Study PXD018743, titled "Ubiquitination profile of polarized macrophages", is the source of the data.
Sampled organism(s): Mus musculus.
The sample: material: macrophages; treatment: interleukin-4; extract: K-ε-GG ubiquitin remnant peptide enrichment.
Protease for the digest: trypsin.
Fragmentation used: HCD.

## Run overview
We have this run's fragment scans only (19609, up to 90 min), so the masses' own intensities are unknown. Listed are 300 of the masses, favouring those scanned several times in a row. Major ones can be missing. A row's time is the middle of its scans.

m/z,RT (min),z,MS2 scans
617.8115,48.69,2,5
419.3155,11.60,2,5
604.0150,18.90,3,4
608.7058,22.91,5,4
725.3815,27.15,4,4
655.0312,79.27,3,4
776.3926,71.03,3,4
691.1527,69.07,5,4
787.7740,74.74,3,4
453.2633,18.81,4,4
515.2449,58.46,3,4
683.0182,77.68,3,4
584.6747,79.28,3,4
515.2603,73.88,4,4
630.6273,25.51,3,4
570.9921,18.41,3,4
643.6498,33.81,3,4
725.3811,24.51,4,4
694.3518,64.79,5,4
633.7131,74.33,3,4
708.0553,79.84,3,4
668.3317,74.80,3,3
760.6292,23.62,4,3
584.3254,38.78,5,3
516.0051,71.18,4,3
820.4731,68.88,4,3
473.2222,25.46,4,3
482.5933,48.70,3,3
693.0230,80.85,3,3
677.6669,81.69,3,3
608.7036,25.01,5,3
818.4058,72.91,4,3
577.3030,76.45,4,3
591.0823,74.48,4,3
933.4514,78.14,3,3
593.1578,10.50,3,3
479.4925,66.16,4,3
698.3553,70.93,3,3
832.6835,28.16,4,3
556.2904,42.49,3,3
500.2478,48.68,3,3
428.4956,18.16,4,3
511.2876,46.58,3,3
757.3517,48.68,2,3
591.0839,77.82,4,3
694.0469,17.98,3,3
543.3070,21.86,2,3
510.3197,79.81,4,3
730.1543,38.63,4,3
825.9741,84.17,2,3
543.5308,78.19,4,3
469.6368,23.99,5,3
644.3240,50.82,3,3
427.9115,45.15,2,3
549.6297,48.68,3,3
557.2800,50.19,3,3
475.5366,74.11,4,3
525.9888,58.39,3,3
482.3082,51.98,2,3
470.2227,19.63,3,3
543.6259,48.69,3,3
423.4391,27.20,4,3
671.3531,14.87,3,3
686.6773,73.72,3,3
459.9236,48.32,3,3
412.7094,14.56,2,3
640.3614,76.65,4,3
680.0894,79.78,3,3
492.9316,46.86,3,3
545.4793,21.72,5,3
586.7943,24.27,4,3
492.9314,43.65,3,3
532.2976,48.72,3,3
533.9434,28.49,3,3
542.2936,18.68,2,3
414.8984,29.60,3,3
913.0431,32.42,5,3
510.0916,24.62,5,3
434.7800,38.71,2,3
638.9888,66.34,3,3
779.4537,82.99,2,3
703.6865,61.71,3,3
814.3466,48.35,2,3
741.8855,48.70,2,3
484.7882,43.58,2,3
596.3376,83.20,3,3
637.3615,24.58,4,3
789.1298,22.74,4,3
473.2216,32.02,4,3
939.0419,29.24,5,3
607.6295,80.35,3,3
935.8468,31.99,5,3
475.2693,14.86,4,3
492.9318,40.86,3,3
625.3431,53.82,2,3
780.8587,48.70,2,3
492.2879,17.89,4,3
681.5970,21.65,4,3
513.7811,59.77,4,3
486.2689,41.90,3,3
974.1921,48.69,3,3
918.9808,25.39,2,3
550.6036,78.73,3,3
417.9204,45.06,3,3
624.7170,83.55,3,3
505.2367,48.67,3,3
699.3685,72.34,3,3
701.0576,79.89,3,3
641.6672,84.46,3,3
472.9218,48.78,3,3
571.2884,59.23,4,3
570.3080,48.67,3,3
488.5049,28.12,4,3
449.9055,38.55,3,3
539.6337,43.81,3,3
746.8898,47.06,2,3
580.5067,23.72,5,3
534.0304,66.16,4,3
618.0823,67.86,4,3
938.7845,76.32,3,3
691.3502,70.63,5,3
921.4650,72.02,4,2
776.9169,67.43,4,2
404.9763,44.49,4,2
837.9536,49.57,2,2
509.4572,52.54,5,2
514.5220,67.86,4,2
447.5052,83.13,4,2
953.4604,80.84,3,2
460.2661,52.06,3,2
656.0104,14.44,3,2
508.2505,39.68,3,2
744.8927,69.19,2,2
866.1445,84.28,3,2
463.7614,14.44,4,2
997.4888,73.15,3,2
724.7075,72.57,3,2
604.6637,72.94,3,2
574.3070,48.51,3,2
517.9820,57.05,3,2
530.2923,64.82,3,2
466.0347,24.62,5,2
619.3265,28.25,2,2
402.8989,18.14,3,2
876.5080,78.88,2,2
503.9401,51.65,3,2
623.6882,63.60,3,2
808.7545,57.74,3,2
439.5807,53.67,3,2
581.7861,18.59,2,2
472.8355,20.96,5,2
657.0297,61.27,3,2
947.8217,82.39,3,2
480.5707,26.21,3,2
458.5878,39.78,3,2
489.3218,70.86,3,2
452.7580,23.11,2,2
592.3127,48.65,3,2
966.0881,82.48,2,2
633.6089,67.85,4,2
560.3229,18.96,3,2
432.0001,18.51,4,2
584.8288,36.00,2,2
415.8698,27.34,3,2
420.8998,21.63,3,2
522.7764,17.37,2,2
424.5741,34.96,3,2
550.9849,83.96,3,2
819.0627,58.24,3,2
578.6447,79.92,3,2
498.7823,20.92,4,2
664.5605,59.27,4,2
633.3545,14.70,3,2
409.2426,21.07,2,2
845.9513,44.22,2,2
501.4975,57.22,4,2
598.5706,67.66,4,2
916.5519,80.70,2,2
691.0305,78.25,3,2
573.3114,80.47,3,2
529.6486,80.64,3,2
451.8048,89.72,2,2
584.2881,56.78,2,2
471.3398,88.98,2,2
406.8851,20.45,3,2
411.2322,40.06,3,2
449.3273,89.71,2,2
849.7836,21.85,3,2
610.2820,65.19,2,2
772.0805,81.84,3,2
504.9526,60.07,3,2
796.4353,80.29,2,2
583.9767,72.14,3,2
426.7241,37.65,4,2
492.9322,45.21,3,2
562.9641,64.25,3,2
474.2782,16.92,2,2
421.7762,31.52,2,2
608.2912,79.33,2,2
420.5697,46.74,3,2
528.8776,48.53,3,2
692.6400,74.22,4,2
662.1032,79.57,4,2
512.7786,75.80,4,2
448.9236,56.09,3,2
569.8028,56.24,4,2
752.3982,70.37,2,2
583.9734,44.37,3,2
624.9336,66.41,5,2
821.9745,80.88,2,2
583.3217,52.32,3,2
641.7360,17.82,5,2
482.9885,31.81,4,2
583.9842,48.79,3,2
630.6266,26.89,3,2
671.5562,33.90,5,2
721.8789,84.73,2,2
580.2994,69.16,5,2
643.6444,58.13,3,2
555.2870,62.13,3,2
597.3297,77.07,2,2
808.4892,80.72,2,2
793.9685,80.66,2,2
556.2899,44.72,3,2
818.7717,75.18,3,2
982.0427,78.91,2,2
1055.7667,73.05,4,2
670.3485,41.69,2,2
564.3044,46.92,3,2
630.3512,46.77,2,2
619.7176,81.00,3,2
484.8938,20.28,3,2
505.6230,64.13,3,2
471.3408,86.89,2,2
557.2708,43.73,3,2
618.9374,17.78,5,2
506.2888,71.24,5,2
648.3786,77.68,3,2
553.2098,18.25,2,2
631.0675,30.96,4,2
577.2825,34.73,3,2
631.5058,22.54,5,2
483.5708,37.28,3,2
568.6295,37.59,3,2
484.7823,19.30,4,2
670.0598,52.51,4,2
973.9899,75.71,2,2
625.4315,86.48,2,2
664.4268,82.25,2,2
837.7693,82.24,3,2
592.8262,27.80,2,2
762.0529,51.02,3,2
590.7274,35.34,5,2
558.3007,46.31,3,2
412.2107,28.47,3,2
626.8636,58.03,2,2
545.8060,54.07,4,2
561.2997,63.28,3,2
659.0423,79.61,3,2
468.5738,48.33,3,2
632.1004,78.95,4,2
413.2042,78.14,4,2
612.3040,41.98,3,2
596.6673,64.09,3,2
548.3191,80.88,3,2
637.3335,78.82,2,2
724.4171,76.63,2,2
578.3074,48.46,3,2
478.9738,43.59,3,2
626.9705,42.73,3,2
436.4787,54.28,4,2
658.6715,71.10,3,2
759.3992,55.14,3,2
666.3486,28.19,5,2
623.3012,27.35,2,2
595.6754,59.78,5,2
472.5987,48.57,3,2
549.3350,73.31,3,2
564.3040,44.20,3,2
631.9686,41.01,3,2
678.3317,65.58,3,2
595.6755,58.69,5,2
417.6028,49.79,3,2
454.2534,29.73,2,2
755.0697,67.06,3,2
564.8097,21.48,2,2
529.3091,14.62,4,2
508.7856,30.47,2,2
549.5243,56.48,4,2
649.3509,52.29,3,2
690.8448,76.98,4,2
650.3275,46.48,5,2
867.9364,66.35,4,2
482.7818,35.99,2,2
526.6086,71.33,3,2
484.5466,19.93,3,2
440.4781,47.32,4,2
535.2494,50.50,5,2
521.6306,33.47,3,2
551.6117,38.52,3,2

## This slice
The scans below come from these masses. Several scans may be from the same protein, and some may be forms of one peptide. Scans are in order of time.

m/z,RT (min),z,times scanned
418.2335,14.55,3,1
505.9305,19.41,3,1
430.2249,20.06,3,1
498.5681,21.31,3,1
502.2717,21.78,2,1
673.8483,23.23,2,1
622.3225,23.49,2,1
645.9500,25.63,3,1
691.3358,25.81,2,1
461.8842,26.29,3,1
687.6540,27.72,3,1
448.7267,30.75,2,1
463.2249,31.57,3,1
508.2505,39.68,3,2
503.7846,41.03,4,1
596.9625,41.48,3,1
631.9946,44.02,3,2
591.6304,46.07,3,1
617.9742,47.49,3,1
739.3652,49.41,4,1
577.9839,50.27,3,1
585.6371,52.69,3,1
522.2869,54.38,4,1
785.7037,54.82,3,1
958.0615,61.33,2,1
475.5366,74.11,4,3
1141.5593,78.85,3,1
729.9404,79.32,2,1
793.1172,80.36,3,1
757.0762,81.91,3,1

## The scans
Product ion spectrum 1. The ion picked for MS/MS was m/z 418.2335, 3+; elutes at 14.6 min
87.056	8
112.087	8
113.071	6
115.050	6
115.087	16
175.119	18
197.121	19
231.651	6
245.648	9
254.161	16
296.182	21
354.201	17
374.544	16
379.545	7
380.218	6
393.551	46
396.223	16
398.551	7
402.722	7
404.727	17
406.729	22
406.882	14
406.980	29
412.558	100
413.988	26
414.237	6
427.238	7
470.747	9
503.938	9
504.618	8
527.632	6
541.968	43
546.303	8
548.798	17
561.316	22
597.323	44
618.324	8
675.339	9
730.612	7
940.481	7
Candidate peptides:
- RRPPAEEK(+114.04)R - almost certain, 99%
Interpreted peaks: prec-NH3+++ = 412.558, b2-NH3 = 296.182, b3-NH3++ = 197.121, y1 = 175.119, b6++ = 354.201, y8++ = 548.798, b4++ = 254.161, b4-NH3++ = 245.648, y7++ = 470.747, y4 = 675.339, y3 = 546.303, immonium R-NH3 = 112.087, y7 = 940.481

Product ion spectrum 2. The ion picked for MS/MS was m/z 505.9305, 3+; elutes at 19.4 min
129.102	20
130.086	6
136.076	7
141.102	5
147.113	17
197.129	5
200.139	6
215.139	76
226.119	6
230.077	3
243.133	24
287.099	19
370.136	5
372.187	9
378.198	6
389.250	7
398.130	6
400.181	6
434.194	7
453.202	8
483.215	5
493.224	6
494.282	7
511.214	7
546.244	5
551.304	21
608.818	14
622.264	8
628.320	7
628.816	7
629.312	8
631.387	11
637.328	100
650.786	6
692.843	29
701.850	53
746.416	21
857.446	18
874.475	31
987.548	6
Candidate peptides:
- LEGDNIQDK(+114.04)NKK - about even, 60%
- LEGDNIQDKNK(+114.04)K - about even, 40%
The doubt is over which residue is modified.
Interpreted peaks under the best match: y10++ = 637.328, a2 = 215.139, y11++ = 701.850, y6 = 874.475, y11-H2O++ = 692.843, b2 = 243.133, y8++ = 551.304, y5 = 746.416, y1-H2O = 129.102, int(GDN) = 287.099, y6-NH3 = 857.446, y1 = 147.113, y9++ = 608.818, y4 = 631.387, y10-NH3++ = 628.816, y10-H2O++ = 628.320, y7++ = 494.282, b5-H2O = 511.214, y3 = 389.250, y7 = 987.548, y1-NH3 = 130.086, int(GDNI) = 400.181, int(DN) = 230.077

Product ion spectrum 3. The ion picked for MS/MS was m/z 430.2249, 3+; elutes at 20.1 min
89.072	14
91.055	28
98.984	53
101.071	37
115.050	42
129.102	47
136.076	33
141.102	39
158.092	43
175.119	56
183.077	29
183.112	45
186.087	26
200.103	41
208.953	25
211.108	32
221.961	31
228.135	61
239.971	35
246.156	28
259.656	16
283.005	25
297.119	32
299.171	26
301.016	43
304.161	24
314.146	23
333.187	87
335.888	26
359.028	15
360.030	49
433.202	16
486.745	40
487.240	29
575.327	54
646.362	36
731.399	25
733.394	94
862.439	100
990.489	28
Candidate peptides:
- LNAQESAK(+114.04)SAR - almost certain, 99%
Interpreted peaks: y7 = 862.439, y6 = 733.394, y3 = 333.187, b2 = 228.135, y1 = 175.119, y4 = 575.327, y1-NH3 = 158.092, int(AQ) = 200.103, y8-H2O++ = 486.745, immonium Q = 101.071, y5 = 646.362, b2-NH3 = 211.108, y8-NH3++ = 487.240, y2 = 246.156, y8 = 990.489, int(NA) = 186.087, b3 = 299.171, int(NAQ) = 314.146

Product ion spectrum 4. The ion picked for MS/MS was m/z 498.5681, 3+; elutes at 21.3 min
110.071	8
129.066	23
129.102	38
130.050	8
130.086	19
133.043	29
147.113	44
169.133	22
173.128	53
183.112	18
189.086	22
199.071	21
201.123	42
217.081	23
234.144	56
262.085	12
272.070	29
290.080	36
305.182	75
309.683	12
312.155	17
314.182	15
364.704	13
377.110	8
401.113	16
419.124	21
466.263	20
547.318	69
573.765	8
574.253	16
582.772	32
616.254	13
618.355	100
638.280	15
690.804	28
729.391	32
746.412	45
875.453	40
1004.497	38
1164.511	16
Candidate peptides:
- LSEC(+57.02)EEQAK(+114.04)ASK - almost certain, 99%
Interpreted peaks: y5 = 618.355, y3 = 305.182, y4 = 547.318, y2 = 234.144, a2 = 173.128, y6 = 746.412, y1 = 147.113, b2 = 201.123, y7 = 875.453, y1-H2O = 129.102, y8 = 1004.497, int(EC(+57.02)) = 290.080, y6-NH3 = 729.391, y9++ = 582.772, int(EC(+57.02)-H2O) = 272.070, immonium C(cam) = 133.043, y11++ = 690.804, int(SE) = 217.081, int(SE-CO) = 189.086, int(SE-H2O) = 199.071, int(EC(+57.02)E) = 419.124, y1-NH3 = 130.086, b2-H2O = 183.112, b3-H2O = 312.155, y9 = 1164.511, y9-NH3++ = 574.253, int(EC(+57.02)E-H2O) = 401.113, int(AK(+114.04)) = 314.182, y10-H2O++ = 638.280, y6-H2O++ = 364.704, int(EC(+57.02)-CO) = 262.085, y5++ = 309.683, int(SEC(+57.02)) = 377.110, y9-H2O++ = 573.765

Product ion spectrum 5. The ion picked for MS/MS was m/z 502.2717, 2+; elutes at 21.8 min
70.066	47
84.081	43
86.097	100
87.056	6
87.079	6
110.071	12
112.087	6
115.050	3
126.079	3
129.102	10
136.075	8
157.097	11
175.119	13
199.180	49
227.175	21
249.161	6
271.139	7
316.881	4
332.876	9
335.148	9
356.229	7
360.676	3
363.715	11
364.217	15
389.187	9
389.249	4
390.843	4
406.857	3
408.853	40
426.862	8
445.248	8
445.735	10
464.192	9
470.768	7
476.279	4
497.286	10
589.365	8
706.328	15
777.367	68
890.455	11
Candidate peptides:
- LLAK(+114.04)EC(+57.02)R - almost certain, 99%
Interpreted peaks: immonium L/I = 86.097, y5 = 777.367, a2 = 199.180, b2 = 227.175, y4 = 706.328, y1 = 175.119, y6 = 890.455, y3 = 464.192, y2 = 335.148, y5++ = 389.187, immonium R-NH3 = 112.087

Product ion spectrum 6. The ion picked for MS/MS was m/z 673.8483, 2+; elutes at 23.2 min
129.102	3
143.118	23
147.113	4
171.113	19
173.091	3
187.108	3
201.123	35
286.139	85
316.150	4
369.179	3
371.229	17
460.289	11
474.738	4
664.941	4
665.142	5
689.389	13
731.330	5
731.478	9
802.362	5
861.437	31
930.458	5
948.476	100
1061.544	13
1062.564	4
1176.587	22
Candidate peptides:
- VADISGDTQK(+114.04)AK - almost certain, 99%
Interpreted peaks: y8 = 948.476, b3 = 286.139, y2-NH3 = 201.123, y7 = 861.437, a2 = 143.118, y10 = 1176.587, b2 = 171.113, y9 = 1061.544, y5 = 689.389, y3 = 460.289, y8-H2O = 930.458, y1 = 147.113, y8++ = 474.738, int(DIS) = 316.150, y1-H2O = 129.102

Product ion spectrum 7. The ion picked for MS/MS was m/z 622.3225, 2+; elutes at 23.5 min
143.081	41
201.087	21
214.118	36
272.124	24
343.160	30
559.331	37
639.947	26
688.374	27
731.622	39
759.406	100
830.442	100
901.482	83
Candidate peptides:
- AAAEAAAEAK(+114.04)AR - almost certain, 99%
Interpreted peaks: y6 = 759.406, y7 = 830.442, y8 = 901.482, b2 = 143.081, y4 = 559.331, b3 = 214.118, b4 = 343.160, y5 = 688.374, int(AAE) = 272.124, int(AE) = 201.087

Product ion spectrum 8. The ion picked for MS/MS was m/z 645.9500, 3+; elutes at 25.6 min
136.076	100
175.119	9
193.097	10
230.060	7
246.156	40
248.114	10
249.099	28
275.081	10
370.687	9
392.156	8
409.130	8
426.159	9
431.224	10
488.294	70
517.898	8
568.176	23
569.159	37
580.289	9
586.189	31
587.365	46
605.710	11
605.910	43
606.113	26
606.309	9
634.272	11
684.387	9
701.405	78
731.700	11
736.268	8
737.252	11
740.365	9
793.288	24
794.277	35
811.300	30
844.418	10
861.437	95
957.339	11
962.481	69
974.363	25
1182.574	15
Candidate peptides:
- QHC(+57.02)C(+57.02)PAGYTC(+57.02)NVK(+114.04)AR - almost certain, 99%
Interpreted peaks: immonium Y = 136.076, y6 = 861.437, y5 = 701.405, y3 = 488.294, y7 = 962.481, y4 = 587.365, y2 = 246.156, b4-NH3 = 569.159, b7-NH3 = 794.277, b4 = 586.189, b7 = 811.300, b2-NH3 = 249.099, b8 = 974.363, b7-H2O = 793.288, b4-H2O = 568.176, y9 = 1182.574, b6-NH3 = 737.252, b8-NH3 = 957.339, y6++ = 431.224, b2-H2O = 248.114, y6-NH3 = 844.418, int(C(+57.02)N) = 275.081, y1 = 175.119, y5-NH3 = 684.387, b3 = 426.159, b6-H2O = 736.268, b3-NH3 = 409.130

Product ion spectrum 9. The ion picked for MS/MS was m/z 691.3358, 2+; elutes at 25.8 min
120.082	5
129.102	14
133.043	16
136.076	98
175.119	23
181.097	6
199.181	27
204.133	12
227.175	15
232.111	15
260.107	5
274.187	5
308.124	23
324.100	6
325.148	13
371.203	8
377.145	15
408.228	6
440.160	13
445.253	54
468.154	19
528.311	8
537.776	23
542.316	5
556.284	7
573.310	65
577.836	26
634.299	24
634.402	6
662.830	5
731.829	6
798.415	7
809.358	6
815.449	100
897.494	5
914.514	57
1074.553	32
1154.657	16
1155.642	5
Candidate peptides:
- SGYC(+57.02)VK(+114.04)QGNVR - almost certain, 99%
Interpreted peaks: y6 = 815.449, immonium Y = 136.076, y5 = 573.310, y7 = 914.514, y4 = 445.253, y8 = 1074.553, y1 = 175.119, y8++ = 537.776, b3 = 308.124, b4 = 468.154, immonium C(cam) = 133.043, int(C(+57.02)V-CO) = 232.111, a4 = 440.160, y3-NH3 = 371.203, y6-NH3 = 798.415, y5-NH3 = 556.284, y6++ = 408.228, b6 = 809.358, int(YC(+57.02)) = 324.100, int(C(+57.02)V) = 260.107, y2 = 274.187, y7-NH3 = 897.494

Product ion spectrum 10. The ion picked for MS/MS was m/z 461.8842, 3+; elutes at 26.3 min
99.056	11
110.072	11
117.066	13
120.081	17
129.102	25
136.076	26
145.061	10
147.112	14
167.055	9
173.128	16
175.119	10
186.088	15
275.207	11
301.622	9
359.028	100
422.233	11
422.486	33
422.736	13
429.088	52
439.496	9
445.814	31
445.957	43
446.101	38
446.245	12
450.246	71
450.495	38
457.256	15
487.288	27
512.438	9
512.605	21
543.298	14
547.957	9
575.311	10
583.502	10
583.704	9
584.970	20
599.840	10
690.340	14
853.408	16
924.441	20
Candidate peptides:
- GSDSIAYDK(+114.04)GEK - highly likely, 90%
Interpreted peaks: immonium Y = 136.076, y1-H2O = 129.102, y7 = 924.441, y6 = 853.408, y1 = 147.112, y5 = 690.340, a2 = 117.066, b2 = 145.061, y4 = 575.311

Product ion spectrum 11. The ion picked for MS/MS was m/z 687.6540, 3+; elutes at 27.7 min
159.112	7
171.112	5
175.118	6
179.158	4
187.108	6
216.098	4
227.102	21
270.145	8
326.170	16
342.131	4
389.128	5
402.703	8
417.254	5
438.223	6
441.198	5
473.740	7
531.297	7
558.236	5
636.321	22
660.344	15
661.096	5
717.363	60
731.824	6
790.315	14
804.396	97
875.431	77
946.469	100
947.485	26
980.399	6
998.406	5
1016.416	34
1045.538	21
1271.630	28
Candidate peptides:
- VSTNGSEDPEVAASGENK(+114.04)R - almost certain, 99%
Interpreted peaks: y8 = 946.469, y6 = 804.396, y7 = 875.431, y5 = 717.363, b10 = 1016.416, y11 = 1271.630, y11++ = 636.321, y9 = 1045.538, int(PE) = 227.102, int(PEV) = 326.170, y4 = 660.344, b8 = 790.315, b3-H2O = 270.145, y6++ = 402.703, a2 = 159.112, y3 = 531.297, y8++ = 473.740, y1 = 175.118, y7++ = 438.223, b2 = 187.108, b10-H2O = 998.406, int(VA) = 171.112, int(GSED) = 389.128, y2 = 417.254, int(DPEV) = 441.198, int(EDP) = 342.131, int(TN) = 216.098

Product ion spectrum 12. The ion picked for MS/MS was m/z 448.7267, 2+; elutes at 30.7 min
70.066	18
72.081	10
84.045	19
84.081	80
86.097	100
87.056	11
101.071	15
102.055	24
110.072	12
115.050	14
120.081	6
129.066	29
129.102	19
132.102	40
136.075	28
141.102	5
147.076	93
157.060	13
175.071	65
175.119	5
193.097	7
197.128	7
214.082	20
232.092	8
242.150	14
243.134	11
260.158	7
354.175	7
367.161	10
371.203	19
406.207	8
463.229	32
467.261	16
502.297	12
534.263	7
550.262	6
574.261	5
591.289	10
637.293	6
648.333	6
Candidate peptides:
- SSGYK(+114.04)QI - almost certain, 99%
Interpreted peaks: immonium L/I = 86.097, a2 = 147.076, b2 = 175.071, y1 = 132.102, int(GYK(+114.04)) = 463.229, immonium Y = 136.075, b3-H2O = 214.082, int(K(+114.04)Q) = 371.203, immonium Q-NH3 = 84.045, immonium Q = 101.071, y2-H2O = 242.150, b2-H2O = 157.060, y3 = 502.297, y2-NH3 = 243.134, int(GYK(+114.04)Q) = 591.289, b3 = 232.092, int(YK(+114.04)) = 406.207, y2 = 260.158, int(YK(+114.04)Q) = 534.263, y4-NH3 = 648.333, int(SGYK(+114.04)) = 550.262, b5 = 637.293

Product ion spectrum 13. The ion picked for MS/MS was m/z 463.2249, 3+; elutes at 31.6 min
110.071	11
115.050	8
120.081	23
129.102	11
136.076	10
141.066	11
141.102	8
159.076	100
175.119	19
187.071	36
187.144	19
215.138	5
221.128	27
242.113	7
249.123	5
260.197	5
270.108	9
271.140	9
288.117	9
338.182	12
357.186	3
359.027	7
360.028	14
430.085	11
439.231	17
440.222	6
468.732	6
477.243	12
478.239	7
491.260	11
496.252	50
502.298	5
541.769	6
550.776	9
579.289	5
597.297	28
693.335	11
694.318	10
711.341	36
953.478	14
Candidate peptides: none found

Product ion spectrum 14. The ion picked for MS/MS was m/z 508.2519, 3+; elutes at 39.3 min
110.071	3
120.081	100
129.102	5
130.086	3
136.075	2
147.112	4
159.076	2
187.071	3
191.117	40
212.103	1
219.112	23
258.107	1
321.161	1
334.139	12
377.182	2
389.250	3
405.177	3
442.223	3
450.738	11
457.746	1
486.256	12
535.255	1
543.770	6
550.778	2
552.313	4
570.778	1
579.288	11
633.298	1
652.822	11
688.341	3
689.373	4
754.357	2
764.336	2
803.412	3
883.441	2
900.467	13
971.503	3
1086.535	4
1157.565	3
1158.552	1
Candidate peptides:
- FAFADAPNHYK(+114.04)K - almost certain, 99%
Interpreted peaks: immonium F = 120.081, a2 = 191.117, b2 = 219.112, y6 = 900.467, y7++ = 486.256, int(FAD) = 334.139, y6++ = 450.738, y10++ = 652.822, y9++ = 579.288, y8++ = 543.770, y1-H2O = 129.102, y8 = 1086.535, y3 = 552.313, y1 = 147.112, y4 = 689.373, y7 = 971.503, y11++ = 688.341, y1-NH3 = 130.086, y2 = 389.250, y6-NH3++ = 442.223, int(AFAD) = 405.177, y9 = 1157.565, immonium H = 110.071, int(AD) = 187.071, y5 = 803.412, y6-NH3 = 883.441, int(PNHYK(+114.04)) = 754.357, int(AD-CO) = 159.076, immonium Y = 136.075, int(PN) = 212.103, y9-NH3++ = 570.778, int(ADA) = 258.107, y8-NH3++ = 535.255

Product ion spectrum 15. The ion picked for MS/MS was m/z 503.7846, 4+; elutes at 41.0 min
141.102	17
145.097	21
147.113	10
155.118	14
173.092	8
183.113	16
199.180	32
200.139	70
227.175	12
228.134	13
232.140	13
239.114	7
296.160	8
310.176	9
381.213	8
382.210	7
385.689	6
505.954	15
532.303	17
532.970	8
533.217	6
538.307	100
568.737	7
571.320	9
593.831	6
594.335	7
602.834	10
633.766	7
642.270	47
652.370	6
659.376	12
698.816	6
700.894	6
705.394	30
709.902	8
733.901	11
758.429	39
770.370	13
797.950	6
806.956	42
Candidate peptides:
- NLTAPPTLEK(+114.04)KPQVAYK - about even, 50%
- NLTAPPTLEKK(+114.04)PQVAYK - about even, 50%
The doubt is over which residue is modified.
Interpreted peaks under the best match: a2 = 200.139, y13++ = 806.956, y12++ = 758.429, y6 = 705.394, int(TA-CO) = 145.097, y12+++ = 505.954, b2 = 228.134, y10++ = 659.376, y9++ = 602.834, y1 = 147.113, y2 = 310.176, y11++ = 709.902, y5-NH3++ = 296.160, int(TA) = 173.092, y3 = 381.213, b4-H2O = 382.210, y9-H2O++ isotope = 594.335, y13-H2O++ = 797.950, y11-H2O++ = 700.894, y9-H2O++ = 593.831

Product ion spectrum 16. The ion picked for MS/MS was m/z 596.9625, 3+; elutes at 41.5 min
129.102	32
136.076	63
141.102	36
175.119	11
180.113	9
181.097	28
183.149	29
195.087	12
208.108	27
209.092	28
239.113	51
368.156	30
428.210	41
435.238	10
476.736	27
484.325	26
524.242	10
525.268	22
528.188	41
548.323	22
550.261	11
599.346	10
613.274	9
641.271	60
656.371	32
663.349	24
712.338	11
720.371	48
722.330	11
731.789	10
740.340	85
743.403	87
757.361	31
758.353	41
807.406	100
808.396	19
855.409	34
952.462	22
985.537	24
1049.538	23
Candidate peptides:
- THEC(+57.02)LVK(+114.04)SGDLLM(+15.99)R - almost certain, 99%
Interpreted peaks: y7 = 807.406, y7-CH4SO = 743.403, b6 = 740.340, b5 = 641.271, b2 = 239.113, y6 = 720.371, b4 = 528.188, y6-CH4SO = 656.371, b3 = 368.156, y4-CH4SO = 484.325, y5 = 663.349, y8-CH4SO = 985.537, y8 = 1049.538, y4 = 548.323, y1 = 175.119, b6-H2O = 722.330, y3 = 435.238, a5 = 613.274

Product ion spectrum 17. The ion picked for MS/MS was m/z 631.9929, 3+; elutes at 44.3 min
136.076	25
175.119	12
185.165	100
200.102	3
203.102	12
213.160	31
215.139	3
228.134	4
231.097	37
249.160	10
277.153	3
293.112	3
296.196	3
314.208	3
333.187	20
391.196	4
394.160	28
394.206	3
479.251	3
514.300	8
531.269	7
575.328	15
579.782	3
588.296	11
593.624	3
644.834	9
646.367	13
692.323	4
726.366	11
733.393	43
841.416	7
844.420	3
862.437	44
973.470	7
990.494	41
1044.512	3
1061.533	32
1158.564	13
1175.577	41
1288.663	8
Compared with scan 3, this peptide measures about 605.30 Da heavier. The peaks in common include scan 3's y1, y3, y4, y5, y6, y7 and y8.
Candidate peptides:
- VITEYLNAQESAK(+114.04)SAR - almost certain, 99%
Interpreted peaks: a2 = 185.165, y7 = 862.437, y6 = 733.393, y8 = 990.494, y10 = 1175.577, int(TE) = 231.097, y9 = 1061.533, b2 = 213.160, int(TEY) = 394.160, immonium Y = 136.076, y3 = 333.187, y4 = 575.328, y5 = 646.367, y10-NH3 = 1158.564, y1 = 175.119, int(TE-CO) = 203.102, y10++ = 588.296, y12++ = 726.366, int(YL-CO) = 249.160, y11++ = 644.834, y11 = 1288.663, y14++ = 841.416, y9++ = 531.269, y8-NH3 = 973.470, int(LN) = 228.134, int(YLN) = 391.196, int(YL) = 277.153, y9-NH3 = 1044.512, int(AQ) = 200.102, b3-H2O = 296.196, int(IT) = 215.139, y10-NH3++ = 579.782, int(EY) = 293.112, y7-H2O = 844.420, b3 = 314.208

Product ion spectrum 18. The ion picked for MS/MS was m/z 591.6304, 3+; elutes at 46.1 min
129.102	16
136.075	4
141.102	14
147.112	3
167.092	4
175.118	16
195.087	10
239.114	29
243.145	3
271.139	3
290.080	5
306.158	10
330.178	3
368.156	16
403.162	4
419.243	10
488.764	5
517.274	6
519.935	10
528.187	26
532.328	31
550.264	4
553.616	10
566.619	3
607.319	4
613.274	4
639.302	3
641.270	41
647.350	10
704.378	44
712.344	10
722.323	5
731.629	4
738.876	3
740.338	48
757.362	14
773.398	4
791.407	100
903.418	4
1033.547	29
Compared with scan 16, the neutral mass is about 16.00 Da lighter. Recurring here: that scan's b2, b3, b4, b5, b6 and y1. Shifted by that mass: that scan's y3 to 419.243, y4 to 532.328, y5 to 647.350, y6 to 704.378, y7 to 791.407.
Candidate peptides:
- THEC(+57.02)LVK(+114.04)SGDLLMR - almost certain, 99%
Interpreted peaks: y7 = 791.407, b6 = 740.338, y6 = 704.378, b5 = 641.270, y4 = 532.328, y8 = 1033.547, b2 = 239.114, b4 = 528.187, y1 = 175.118, b3 = 368.156, a6 = 712.344, y2 = 306.158, y3 = 419.243, y5 = 647.350, y8++ = 517.274, b6-H2O = 722.323, int(EC(+57.02)) = 290.080, a5 = 613.274, y7-H2O = 773.398, int(EC(+57.02)L) = 403.162, int(K(+114.04)S) = 330.178

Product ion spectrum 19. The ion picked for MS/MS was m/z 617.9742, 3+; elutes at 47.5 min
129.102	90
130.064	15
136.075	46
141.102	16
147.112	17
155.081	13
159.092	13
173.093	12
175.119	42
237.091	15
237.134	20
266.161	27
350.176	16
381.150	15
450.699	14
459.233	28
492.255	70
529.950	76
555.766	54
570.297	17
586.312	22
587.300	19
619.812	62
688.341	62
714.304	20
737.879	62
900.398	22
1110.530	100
Candidate peptides: none found

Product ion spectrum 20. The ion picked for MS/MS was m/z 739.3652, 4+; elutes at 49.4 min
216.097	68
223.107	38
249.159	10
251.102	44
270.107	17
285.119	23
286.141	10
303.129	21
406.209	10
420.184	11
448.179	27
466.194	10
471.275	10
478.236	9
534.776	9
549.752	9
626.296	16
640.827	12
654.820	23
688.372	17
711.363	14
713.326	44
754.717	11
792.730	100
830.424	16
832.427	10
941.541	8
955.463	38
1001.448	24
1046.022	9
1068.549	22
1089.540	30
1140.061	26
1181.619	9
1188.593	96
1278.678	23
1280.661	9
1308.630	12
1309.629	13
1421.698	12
Candidate peptides:
- SQSYIPTSGC(+57.02)RPSTGPPLIK(+114.04)SGYC(+57.02)VK - almost certain, 99%
Interpreted peaks: y21+++ = 792.730, y21++ = 1188.593, b2 = 216.097, y6 = 713.326, int(SY) = 251.102, int(SY-CO) = 223.107, y7 = 955.463, y19++ = 1089.540, b4-H2O = 448.179, y20++ = 1140.061, y10 = 1278.678, b3-H2O = 285.119, y8 = 1068.549, b3 = 303.129, y11++ = 688.372, y22+++ = 830.424, y5 = 626.296, b4 = 466.194, int(PTS) = 286.141, y3 = 406.209, y7++ = 478.236, y18++ = 1046.022, y8++ = 534.776, y9 = 1181.619

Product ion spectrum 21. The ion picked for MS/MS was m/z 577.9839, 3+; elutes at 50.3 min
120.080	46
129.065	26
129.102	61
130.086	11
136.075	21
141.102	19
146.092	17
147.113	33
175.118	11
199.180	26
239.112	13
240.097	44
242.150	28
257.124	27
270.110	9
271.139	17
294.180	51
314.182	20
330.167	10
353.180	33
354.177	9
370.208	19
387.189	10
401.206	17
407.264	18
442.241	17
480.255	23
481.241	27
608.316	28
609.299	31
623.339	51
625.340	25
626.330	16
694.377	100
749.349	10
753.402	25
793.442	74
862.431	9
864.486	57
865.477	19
Candidate peptides:
- QQLQQK(+114.04)AVASEIFK - almost certain, 99%
Interpreted peaks: y6 = 694.377, y7 = 793.442, y1-H2O = 129.102, y8 = 864.486, y2 = 294.180, y5 = 623.339, immonium F = 120.080, b2-NH3 = 240.097, y1 = 147.113, b3-NH3 = 353.180, b5-NH3 = 609.299, int(QL) = 242.150, b5-H2O = 608.316, b2 = 257.124, b4-NH3 = 481.241, b4-H2O = 480.255, int(K(+114.04)A) = 314.182, b3 = 370.208, y3 = 407.264, int(QK(+114.04)A) = 442.241, int(ASEI) = 401.206, b5 = 626.330, b2-H2O = 239.112, y1-NH3 = 130.086, int(SEI) = 330.167, int(VASE) = 387.189

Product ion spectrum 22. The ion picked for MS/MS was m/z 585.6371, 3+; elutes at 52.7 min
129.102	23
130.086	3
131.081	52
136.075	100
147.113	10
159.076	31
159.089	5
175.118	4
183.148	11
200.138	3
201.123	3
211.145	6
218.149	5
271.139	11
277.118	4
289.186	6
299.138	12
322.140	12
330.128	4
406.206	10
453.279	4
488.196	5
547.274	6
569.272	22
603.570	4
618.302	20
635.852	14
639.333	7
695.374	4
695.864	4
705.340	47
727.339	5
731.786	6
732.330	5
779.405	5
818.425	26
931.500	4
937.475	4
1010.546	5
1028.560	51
Candidate peptides:
- SAYYK(+114.04)PLLSAEEAAK - almost certain, 99%
Interpreted peaks: immonium Y = 136.075, a2 = 131.081, y10 = 1028.560, y7 = 705.340, b2 = 159.076, y8 = 818.425, y1-H2O = 129.102, int(YYK(+114.04)) = 569.272, y6 = 618.302, y11++ = 635.852, b3 = 322.140, int(PL-CO) = 183.148, int(YK(+114.04)) = 406.206, y1 = 147.113, int(PL) = 211.145, y3 = 289.186, y5 = 547.274, y2 = 218.149, y10-H2O = 1010.546, b5 = 727.339, b7 = 937.475, int(K(+114.04)PL) = 453.279, y9 = 931.500, int(AEE) = 330.128, y2-H2O = 200.138, y2-NH3 = 201.123, y1-NH3 = 130.086

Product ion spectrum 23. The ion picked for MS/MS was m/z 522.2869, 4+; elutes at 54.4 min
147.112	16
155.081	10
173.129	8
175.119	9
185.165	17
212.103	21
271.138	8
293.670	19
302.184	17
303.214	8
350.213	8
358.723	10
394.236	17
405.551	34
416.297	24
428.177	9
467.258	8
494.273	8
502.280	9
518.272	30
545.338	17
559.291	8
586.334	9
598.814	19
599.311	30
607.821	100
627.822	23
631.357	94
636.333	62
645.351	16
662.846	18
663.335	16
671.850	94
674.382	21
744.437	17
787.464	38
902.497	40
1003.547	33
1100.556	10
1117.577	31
Candidate peptides:
- FK(+114.04)QLLAGPNTDLEELRK - almost certain, 99%
Interpreted peaks: y10++ = 607.821, b4 = 631.357, y12++ = 671.850, y11++ = 636.333, y7 = 902.497, y6 = 787.464, y10+++ = 405.551, y8 = 1003.547, y9 = 1117.577, b3 = 518.272, y10-NH3++ = 599.311, y3 = 416.297, y11-NH3++ = 627.822, y5 = 674.382, int(PN) = 212.103, y10-H2O++ = 598.814, y12-H2O++ = 662.846, b5 = 744.437, y4 = 545.338, y6++ = 394.236, y12-NH3++ = 663.335, y1 = 147.112, int(GP) = 155.081, y9-NH3 = 1100.556, y8++ = 502.280, int(PNTD) = 428.177, y9++ = 559.291, y2 = 303.214

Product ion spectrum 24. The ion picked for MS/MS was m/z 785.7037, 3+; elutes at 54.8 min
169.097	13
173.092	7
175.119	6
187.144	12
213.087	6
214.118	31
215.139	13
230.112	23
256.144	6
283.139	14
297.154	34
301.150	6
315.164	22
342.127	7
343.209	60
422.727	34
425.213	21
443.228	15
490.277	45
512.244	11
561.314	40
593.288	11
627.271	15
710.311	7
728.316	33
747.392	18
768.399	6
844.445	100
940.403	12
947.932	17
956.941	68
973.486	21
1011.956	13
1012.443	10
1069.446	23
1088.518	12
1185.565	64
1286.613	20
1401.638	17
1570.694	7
Candidate peptides:
- AAATQPDGK(+114.04)DTPDEPWAFPAR - almost certain, 99%
Interpreted peaks: y7 = 844.445, y16++ = 956.941, y10 = 1185.565, y3 = 343.209, y4 = 490.277, y5 = 561.314, b4-H2O = 297.154, y7++ = 422.727, int(PDGK(+114.04)DT) = 728.316, b3 = 214.118, int(TQ) = 230.112, b4 = 315.164, y8 = 973.486, b5-H2O = 425.213, y11 = 1286.613, y6 = 747.392, y12 = 1401.638, y16-H2O++ = 947.932, b5 = 443.228, int(PDGK(+114.04)D) = 627.271, int(ATQ-H2O) = 283.139, int(PA) = 169.097, y9 = 1088.518, y10++ = 593.288, int(PDGK(+114.04)) = 512.244, int(PDE) = 342.127, int(AT) = 173.092, int(ATQ) = 301.150, int(PD) = 213.087, y1 = 175.119

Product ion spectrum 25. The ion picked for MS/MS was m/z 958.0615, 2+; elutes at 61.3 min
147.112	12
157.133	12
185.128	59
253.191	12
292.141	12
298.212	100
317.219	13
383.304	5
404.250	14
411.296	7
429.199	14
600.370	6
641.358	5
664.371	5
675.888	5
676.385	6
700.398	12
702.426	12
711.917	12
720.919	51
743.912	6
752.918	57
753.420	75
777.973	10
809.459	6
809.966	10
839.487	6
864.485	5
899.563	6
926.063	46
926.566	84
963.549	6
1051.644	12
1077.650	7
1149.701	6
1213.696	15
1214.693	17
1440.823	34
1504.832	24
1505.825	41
Candidate peptides:
- ALLLPGHHLVTVM(+15.99)LSGIK - almost certain, 99%
Interpreted peaks: b3 = 298.212, prec-CH4SO++ isotope = 926.566, y14++ isotope = 753.420, b2 = 185.128, y14++ = 752.918, y14-CH4SO++ = 720.919, prec-CH4SO++ = 926.063, y14 isotope = 1505.825, y14-CH4SO = 1440.823, y14 = 1504.832, y11 isotope = 1214.693, y11 = 1213.696, int(PGHH) = 429.199, y4 = 404.250, y3 = 317.219, b10 = 1051.644, int(PGH) = 292.141, a2 = 157.133, y1 = 147.112, b7 = 702.426, y15++ isotope = 809.966, b4 = 411.296, y9 = 963.549, y11-CH4SO = 1149.701, y6-CH4SO = 600.370, b8 = 839.487, y14-H2O++ = 743.912, y15++ = 809.459, a4 = 383.304, y8 = 864.485, y6 = 664.371

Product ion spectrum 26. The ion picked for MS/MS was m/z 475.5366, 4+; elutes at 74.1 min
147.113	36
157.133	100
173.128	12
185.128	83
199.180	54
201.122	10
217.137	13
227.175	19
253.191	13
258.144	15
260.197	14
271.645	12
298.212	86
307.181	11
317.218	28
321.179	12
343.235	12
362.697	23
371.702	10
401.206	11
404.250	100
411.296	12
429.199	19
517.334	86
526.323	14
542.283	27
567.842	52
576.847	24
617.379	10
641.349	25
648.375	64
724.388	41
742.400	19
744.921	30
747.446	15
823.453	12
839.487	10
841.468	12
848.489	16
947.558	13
Compared with scan 25, this peptide measures about 15.99 Da lighter. The peaks in common include that scan's b2, b3, b4, b8, y1, y3 and y4. Moved by the same mass, divided by the ion's charge: that scan's y6 to 648.375, y8 to 848.489, y9 to 947.558, y14++ to 744.921.
Candidate peptides:
- ALLLPGHHLVTVMLSGIK - almost certain, 99%
Interpreted peaks: y4 = 404.250, a2 = 157.133, y5 = 517.334, b3 = 298.212, b2 = 185.128, y6 = 648.375, int(LL-CO) = 199.180, b11-H2O++ = 567.842, y1 = 147.113, y14++ = 744.921, y3 = 317.218, int(PGHHL) = 542.283, int(PGHHLV) = 641.349, b11++ = 576.847, int(LL) = 227.175, int(PGHH) = 429.199, y8 = 848.489, int(LSG) = 258.144, y7 = 747.446, b10++ = 526.323, y2 = 260.197, y9 = 947.558, int(VT-CO) = 173.128, b4 = 411.296, b12-H2O++ = 617.379, int(VT) = 201.122, b8 = 839.487

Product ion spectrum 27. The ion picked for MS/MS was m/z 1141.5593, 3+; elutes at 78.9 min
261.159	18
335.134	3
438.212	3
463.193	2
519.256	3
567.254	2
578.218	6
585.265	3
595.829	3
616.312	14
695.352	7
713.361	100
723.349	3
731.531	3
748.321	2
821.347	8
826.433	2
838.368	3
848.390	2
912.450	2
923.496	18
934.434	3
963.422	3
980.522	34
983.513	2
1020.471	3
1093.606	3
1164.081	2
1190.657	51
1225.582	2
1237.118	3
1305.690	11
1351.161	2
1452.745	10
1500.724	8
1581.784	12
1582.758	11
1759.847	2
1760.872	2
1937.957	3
Candidate peptides:
- FIYGNQDLFATSQNK(+114.04)EFDPLGPLPPGWEK - almost certain, 99%
Interpreted peaks: y6 = 713.361, y11 = 1190.657, y9 = 980.522, b2 = 261.159, y8 = 923.496, y5 = 616.312, y14 = 1581.784, y12 = 1305.690, y13 = 1452.745, b7-NH3 = 821.347, y6-H2O = 695.352, b7 = 838.368, int(YGN) = 335.134, b6 = 723.349, y10 = 1093.606, y4 = 519.256, b8-NH3 = 934.434, y16 = 1937.957, y11++ = 595.829, int(PPGW) = 438.212, int(PPGWE) = 567.254, int(YGNQ) = 463.193, y7 = 826.433, b15-H2O++ = 912.450

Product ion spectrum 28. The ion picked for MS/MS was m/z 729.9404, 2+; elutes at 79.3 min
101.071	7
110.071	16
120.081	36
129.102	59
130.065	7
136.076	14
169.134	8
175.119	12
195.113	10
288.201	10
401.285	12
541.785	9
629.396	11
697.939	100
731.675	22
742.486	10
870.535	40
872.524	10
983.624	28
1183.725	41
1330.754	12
Candidate peptides:
- KM(+15.99)SLLQLVEILR - almost certain, 99%
Interpreted peaks: prec-CH4SO++ = 697.939, y10 = 1183.725, y7 = 870.535, y8 = 983.624, y11 = 1330.754, y1 = 175.119, y3 = 401.285, y5 = 629.396, y6 = 742.486, y2 = 288.201, immonium Q = 101.071

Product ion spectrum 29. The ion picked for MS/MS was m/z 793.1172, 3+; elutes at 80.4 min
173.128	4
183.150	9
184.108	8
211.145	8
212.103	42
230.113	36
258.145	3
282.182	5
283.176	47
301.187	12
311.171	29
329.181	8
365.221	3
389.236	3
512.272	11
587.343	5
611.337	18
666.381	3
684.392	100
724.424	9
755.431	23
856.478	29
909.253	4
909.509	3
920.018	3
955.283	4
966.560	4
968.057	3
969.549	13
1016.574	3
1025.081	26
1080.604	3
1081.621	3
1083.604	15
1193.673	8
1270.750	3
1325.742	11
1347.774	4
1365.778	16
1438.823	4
Candidate peptides:
- AGTVPLATEVLK(+114.04)NLTAPPTLEK - almost certain, 99%
Interpreted peaks: y6 = 684.392, b3-H2O = 212.103, b3 = 230.113, y8 = 856.478, b4-H2O = 311.171, y18++ = 1025.081, y7 = 755.431, int(PLATEV) = 611.337, y10 = 1083.604, a4 = 301.187, int(PLATE) = 512.272, y11 = 1325.742, int(PL-CO) = 183.150, int(PL) = 211.145, b4 = 329.181, int(PLA) = 282.182, y5 = 587.343, y12 = 1438.823, y18-NH3++ = 1016.574, y6-H2O = 666.381, y3 = 389.236, y16++ = 920.018, y2-H2O = 258.145

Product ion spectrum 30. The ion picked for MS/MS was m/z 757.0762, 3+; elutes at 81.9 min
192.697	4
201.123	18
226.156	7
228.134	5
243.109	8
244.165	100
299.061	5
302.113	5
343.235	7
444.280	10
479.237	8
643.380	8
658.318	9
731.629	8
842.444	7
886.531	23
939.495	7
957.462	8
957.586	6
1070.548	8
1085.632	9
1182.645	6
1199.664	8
Candidate peptides:
- DLKDWVEALNQASK(+114.04)ITVPK - almost certain, 99%
Interpreted peaks: y2 = 244.165, y7 = 886.531, a2 = 201.123, y4 = 444.280, b5 = 658.318, y9 = 1085.632, b9 = 1070.548, int(NQ) = 243.109, y10 = 1199.664, b8++ = 479.237, b8 = 957.462, y2-H2O = 226.156, y3 = 343.235, y10-NH3 = 1182.645, int(LN) = 228.134, int(DW) = 302.113

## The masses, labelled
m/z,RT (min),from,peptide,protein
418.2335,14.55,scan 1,RRPPAEEK(+114.04)R,Plekha2
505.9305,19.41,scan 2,LEGDNIQDK(+114.04)NKK (site uncertain),Snd1
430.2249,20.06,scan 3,LNAQESAK(+114.04)SAR,Snd1
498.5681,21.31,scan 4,LSEC(+57.02)EEQAK(+114.04)ASK,Snd1
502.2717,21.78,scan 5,LLAK(+114.04)EC(+57.02)R,Psmb8
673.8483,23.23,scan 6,VADISGDTQK(+114.04)AK,Snd1
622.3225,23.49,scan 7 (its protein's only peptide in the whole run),AAAEAAAEAK(+114.04)AR,Maged2 (rests on one peptide)
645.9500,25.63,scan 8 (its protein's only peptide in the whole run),QHC(+57.02)C(+57.02)PAGYTC(+57.02)NVK(+114.04)AR,Grn (rests on one peptide)
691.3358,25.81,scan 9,SGYC(+57.02)VK(+114.04)QGNVR,Plekha2
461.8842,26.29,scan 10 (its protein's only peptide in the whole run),GSDSIAYDK(+114.04)GEK,Add1 (rests on one peptide)
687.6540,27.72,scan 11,VSTNGSEDPEVAASGENK(+114.04)R,Itch
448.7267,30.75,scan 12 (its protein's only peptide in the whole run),SSGYK(+114.04)QI,Slc37a2 (rests on one peptide)
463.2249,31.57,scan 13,unknown,-
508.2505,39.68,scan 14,FAFADAPNHYK(+114.04)K,Tbc1d22a
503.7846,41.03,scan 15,NLTAPPTLEK(+114.04)KPQVAYK (site uncertain),Plekha2
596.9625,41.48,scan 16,THEC(+57.02)LVK(+114.04)SGDLLM(+15.99)R,Plekha2
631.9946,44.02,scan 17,VITEYLNAQESAK(+114.04)SAR,Snd1
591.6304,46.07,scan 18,THEC(+57.02)LVK(+114.04)SGDLLMR,Plekha2
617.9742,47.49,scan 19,unknown,-
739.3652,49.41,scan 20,SQSYIPTSGC(+57.02)RPSTGPPLIK(+114.04)SGYC(+57.02)VK,Plekha2
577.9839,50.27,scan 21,QQLQQK(+114.04)AVASEIFK,Myo1c
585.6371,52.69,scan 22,SAYYK(+114.04)PLLSAEEAAK,Snd1
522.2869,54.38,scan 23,FK(+114.04)QLLAGPNTDLEELRK,Tbc1d22a
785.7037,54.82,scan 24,AAATQPDGK(+114.04)DTPDEPWAFPAR,Snd1
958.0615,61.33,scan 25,ALLLPGHHLVTVM(+15.99)LSGIK,Snd1
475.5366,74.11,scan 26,ALLLPGHHLVTVMLSGIK,Snd1
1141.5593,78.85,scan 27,FIYGNQDLFATSQNK(+114.04)EFDPLGPLPPGWEK,Itch
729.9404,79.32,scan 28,KM(+15.99)SLLQLVEILR,Myo1c
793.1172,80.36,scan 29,AGTVPLATEVLK(+114.04)NLTAPPTLEK,Plekha2
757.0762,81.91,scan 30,DLKDWVEALNQASK(+114.04)ITVPK,Plekha2

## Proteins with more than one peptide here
- Scans 1, 9, 15, 16, 18, 20, 29 and 30: 7 peptides of Pleckstrin homology domain-containing family A member 2 (Plekha2, Q9ERS5). These scans cover residues 100-147, 182-212, 250-263 and 334-342 of its 425 residues.
- Scans 2, 3, 4, 6, 17, 22, 24, 25 and 26: 8 peptides of Staphylococcal nuclease domain-containing protein 1 (Snd1, Q78PY7). These scans cover residues 63-83, 149-160, 210-227, 378-389, 504-515, 637-651 and 874-889 of its 910 residues.
- Scans 11 and 27: 2 peptides of E3 ubiquitin-protein ligase Itchy (Itch, Q8C863). These scans cover residues 175-193 and 379-407 of its 864 residues.
- Scans 14 and 23: 2 peptides of TBC1 domain family member 22A (Tbc1d22a, Q8R5A6). These scans cover residues 200-216 and 505-516 of its 516 residues.
- Scans 21 and 28: 2 peptides of Unconventional myosin-Ic (Myo1c, Q9WTI7). These scans cover residues 605-616 and 869-882 of its 1063 residues.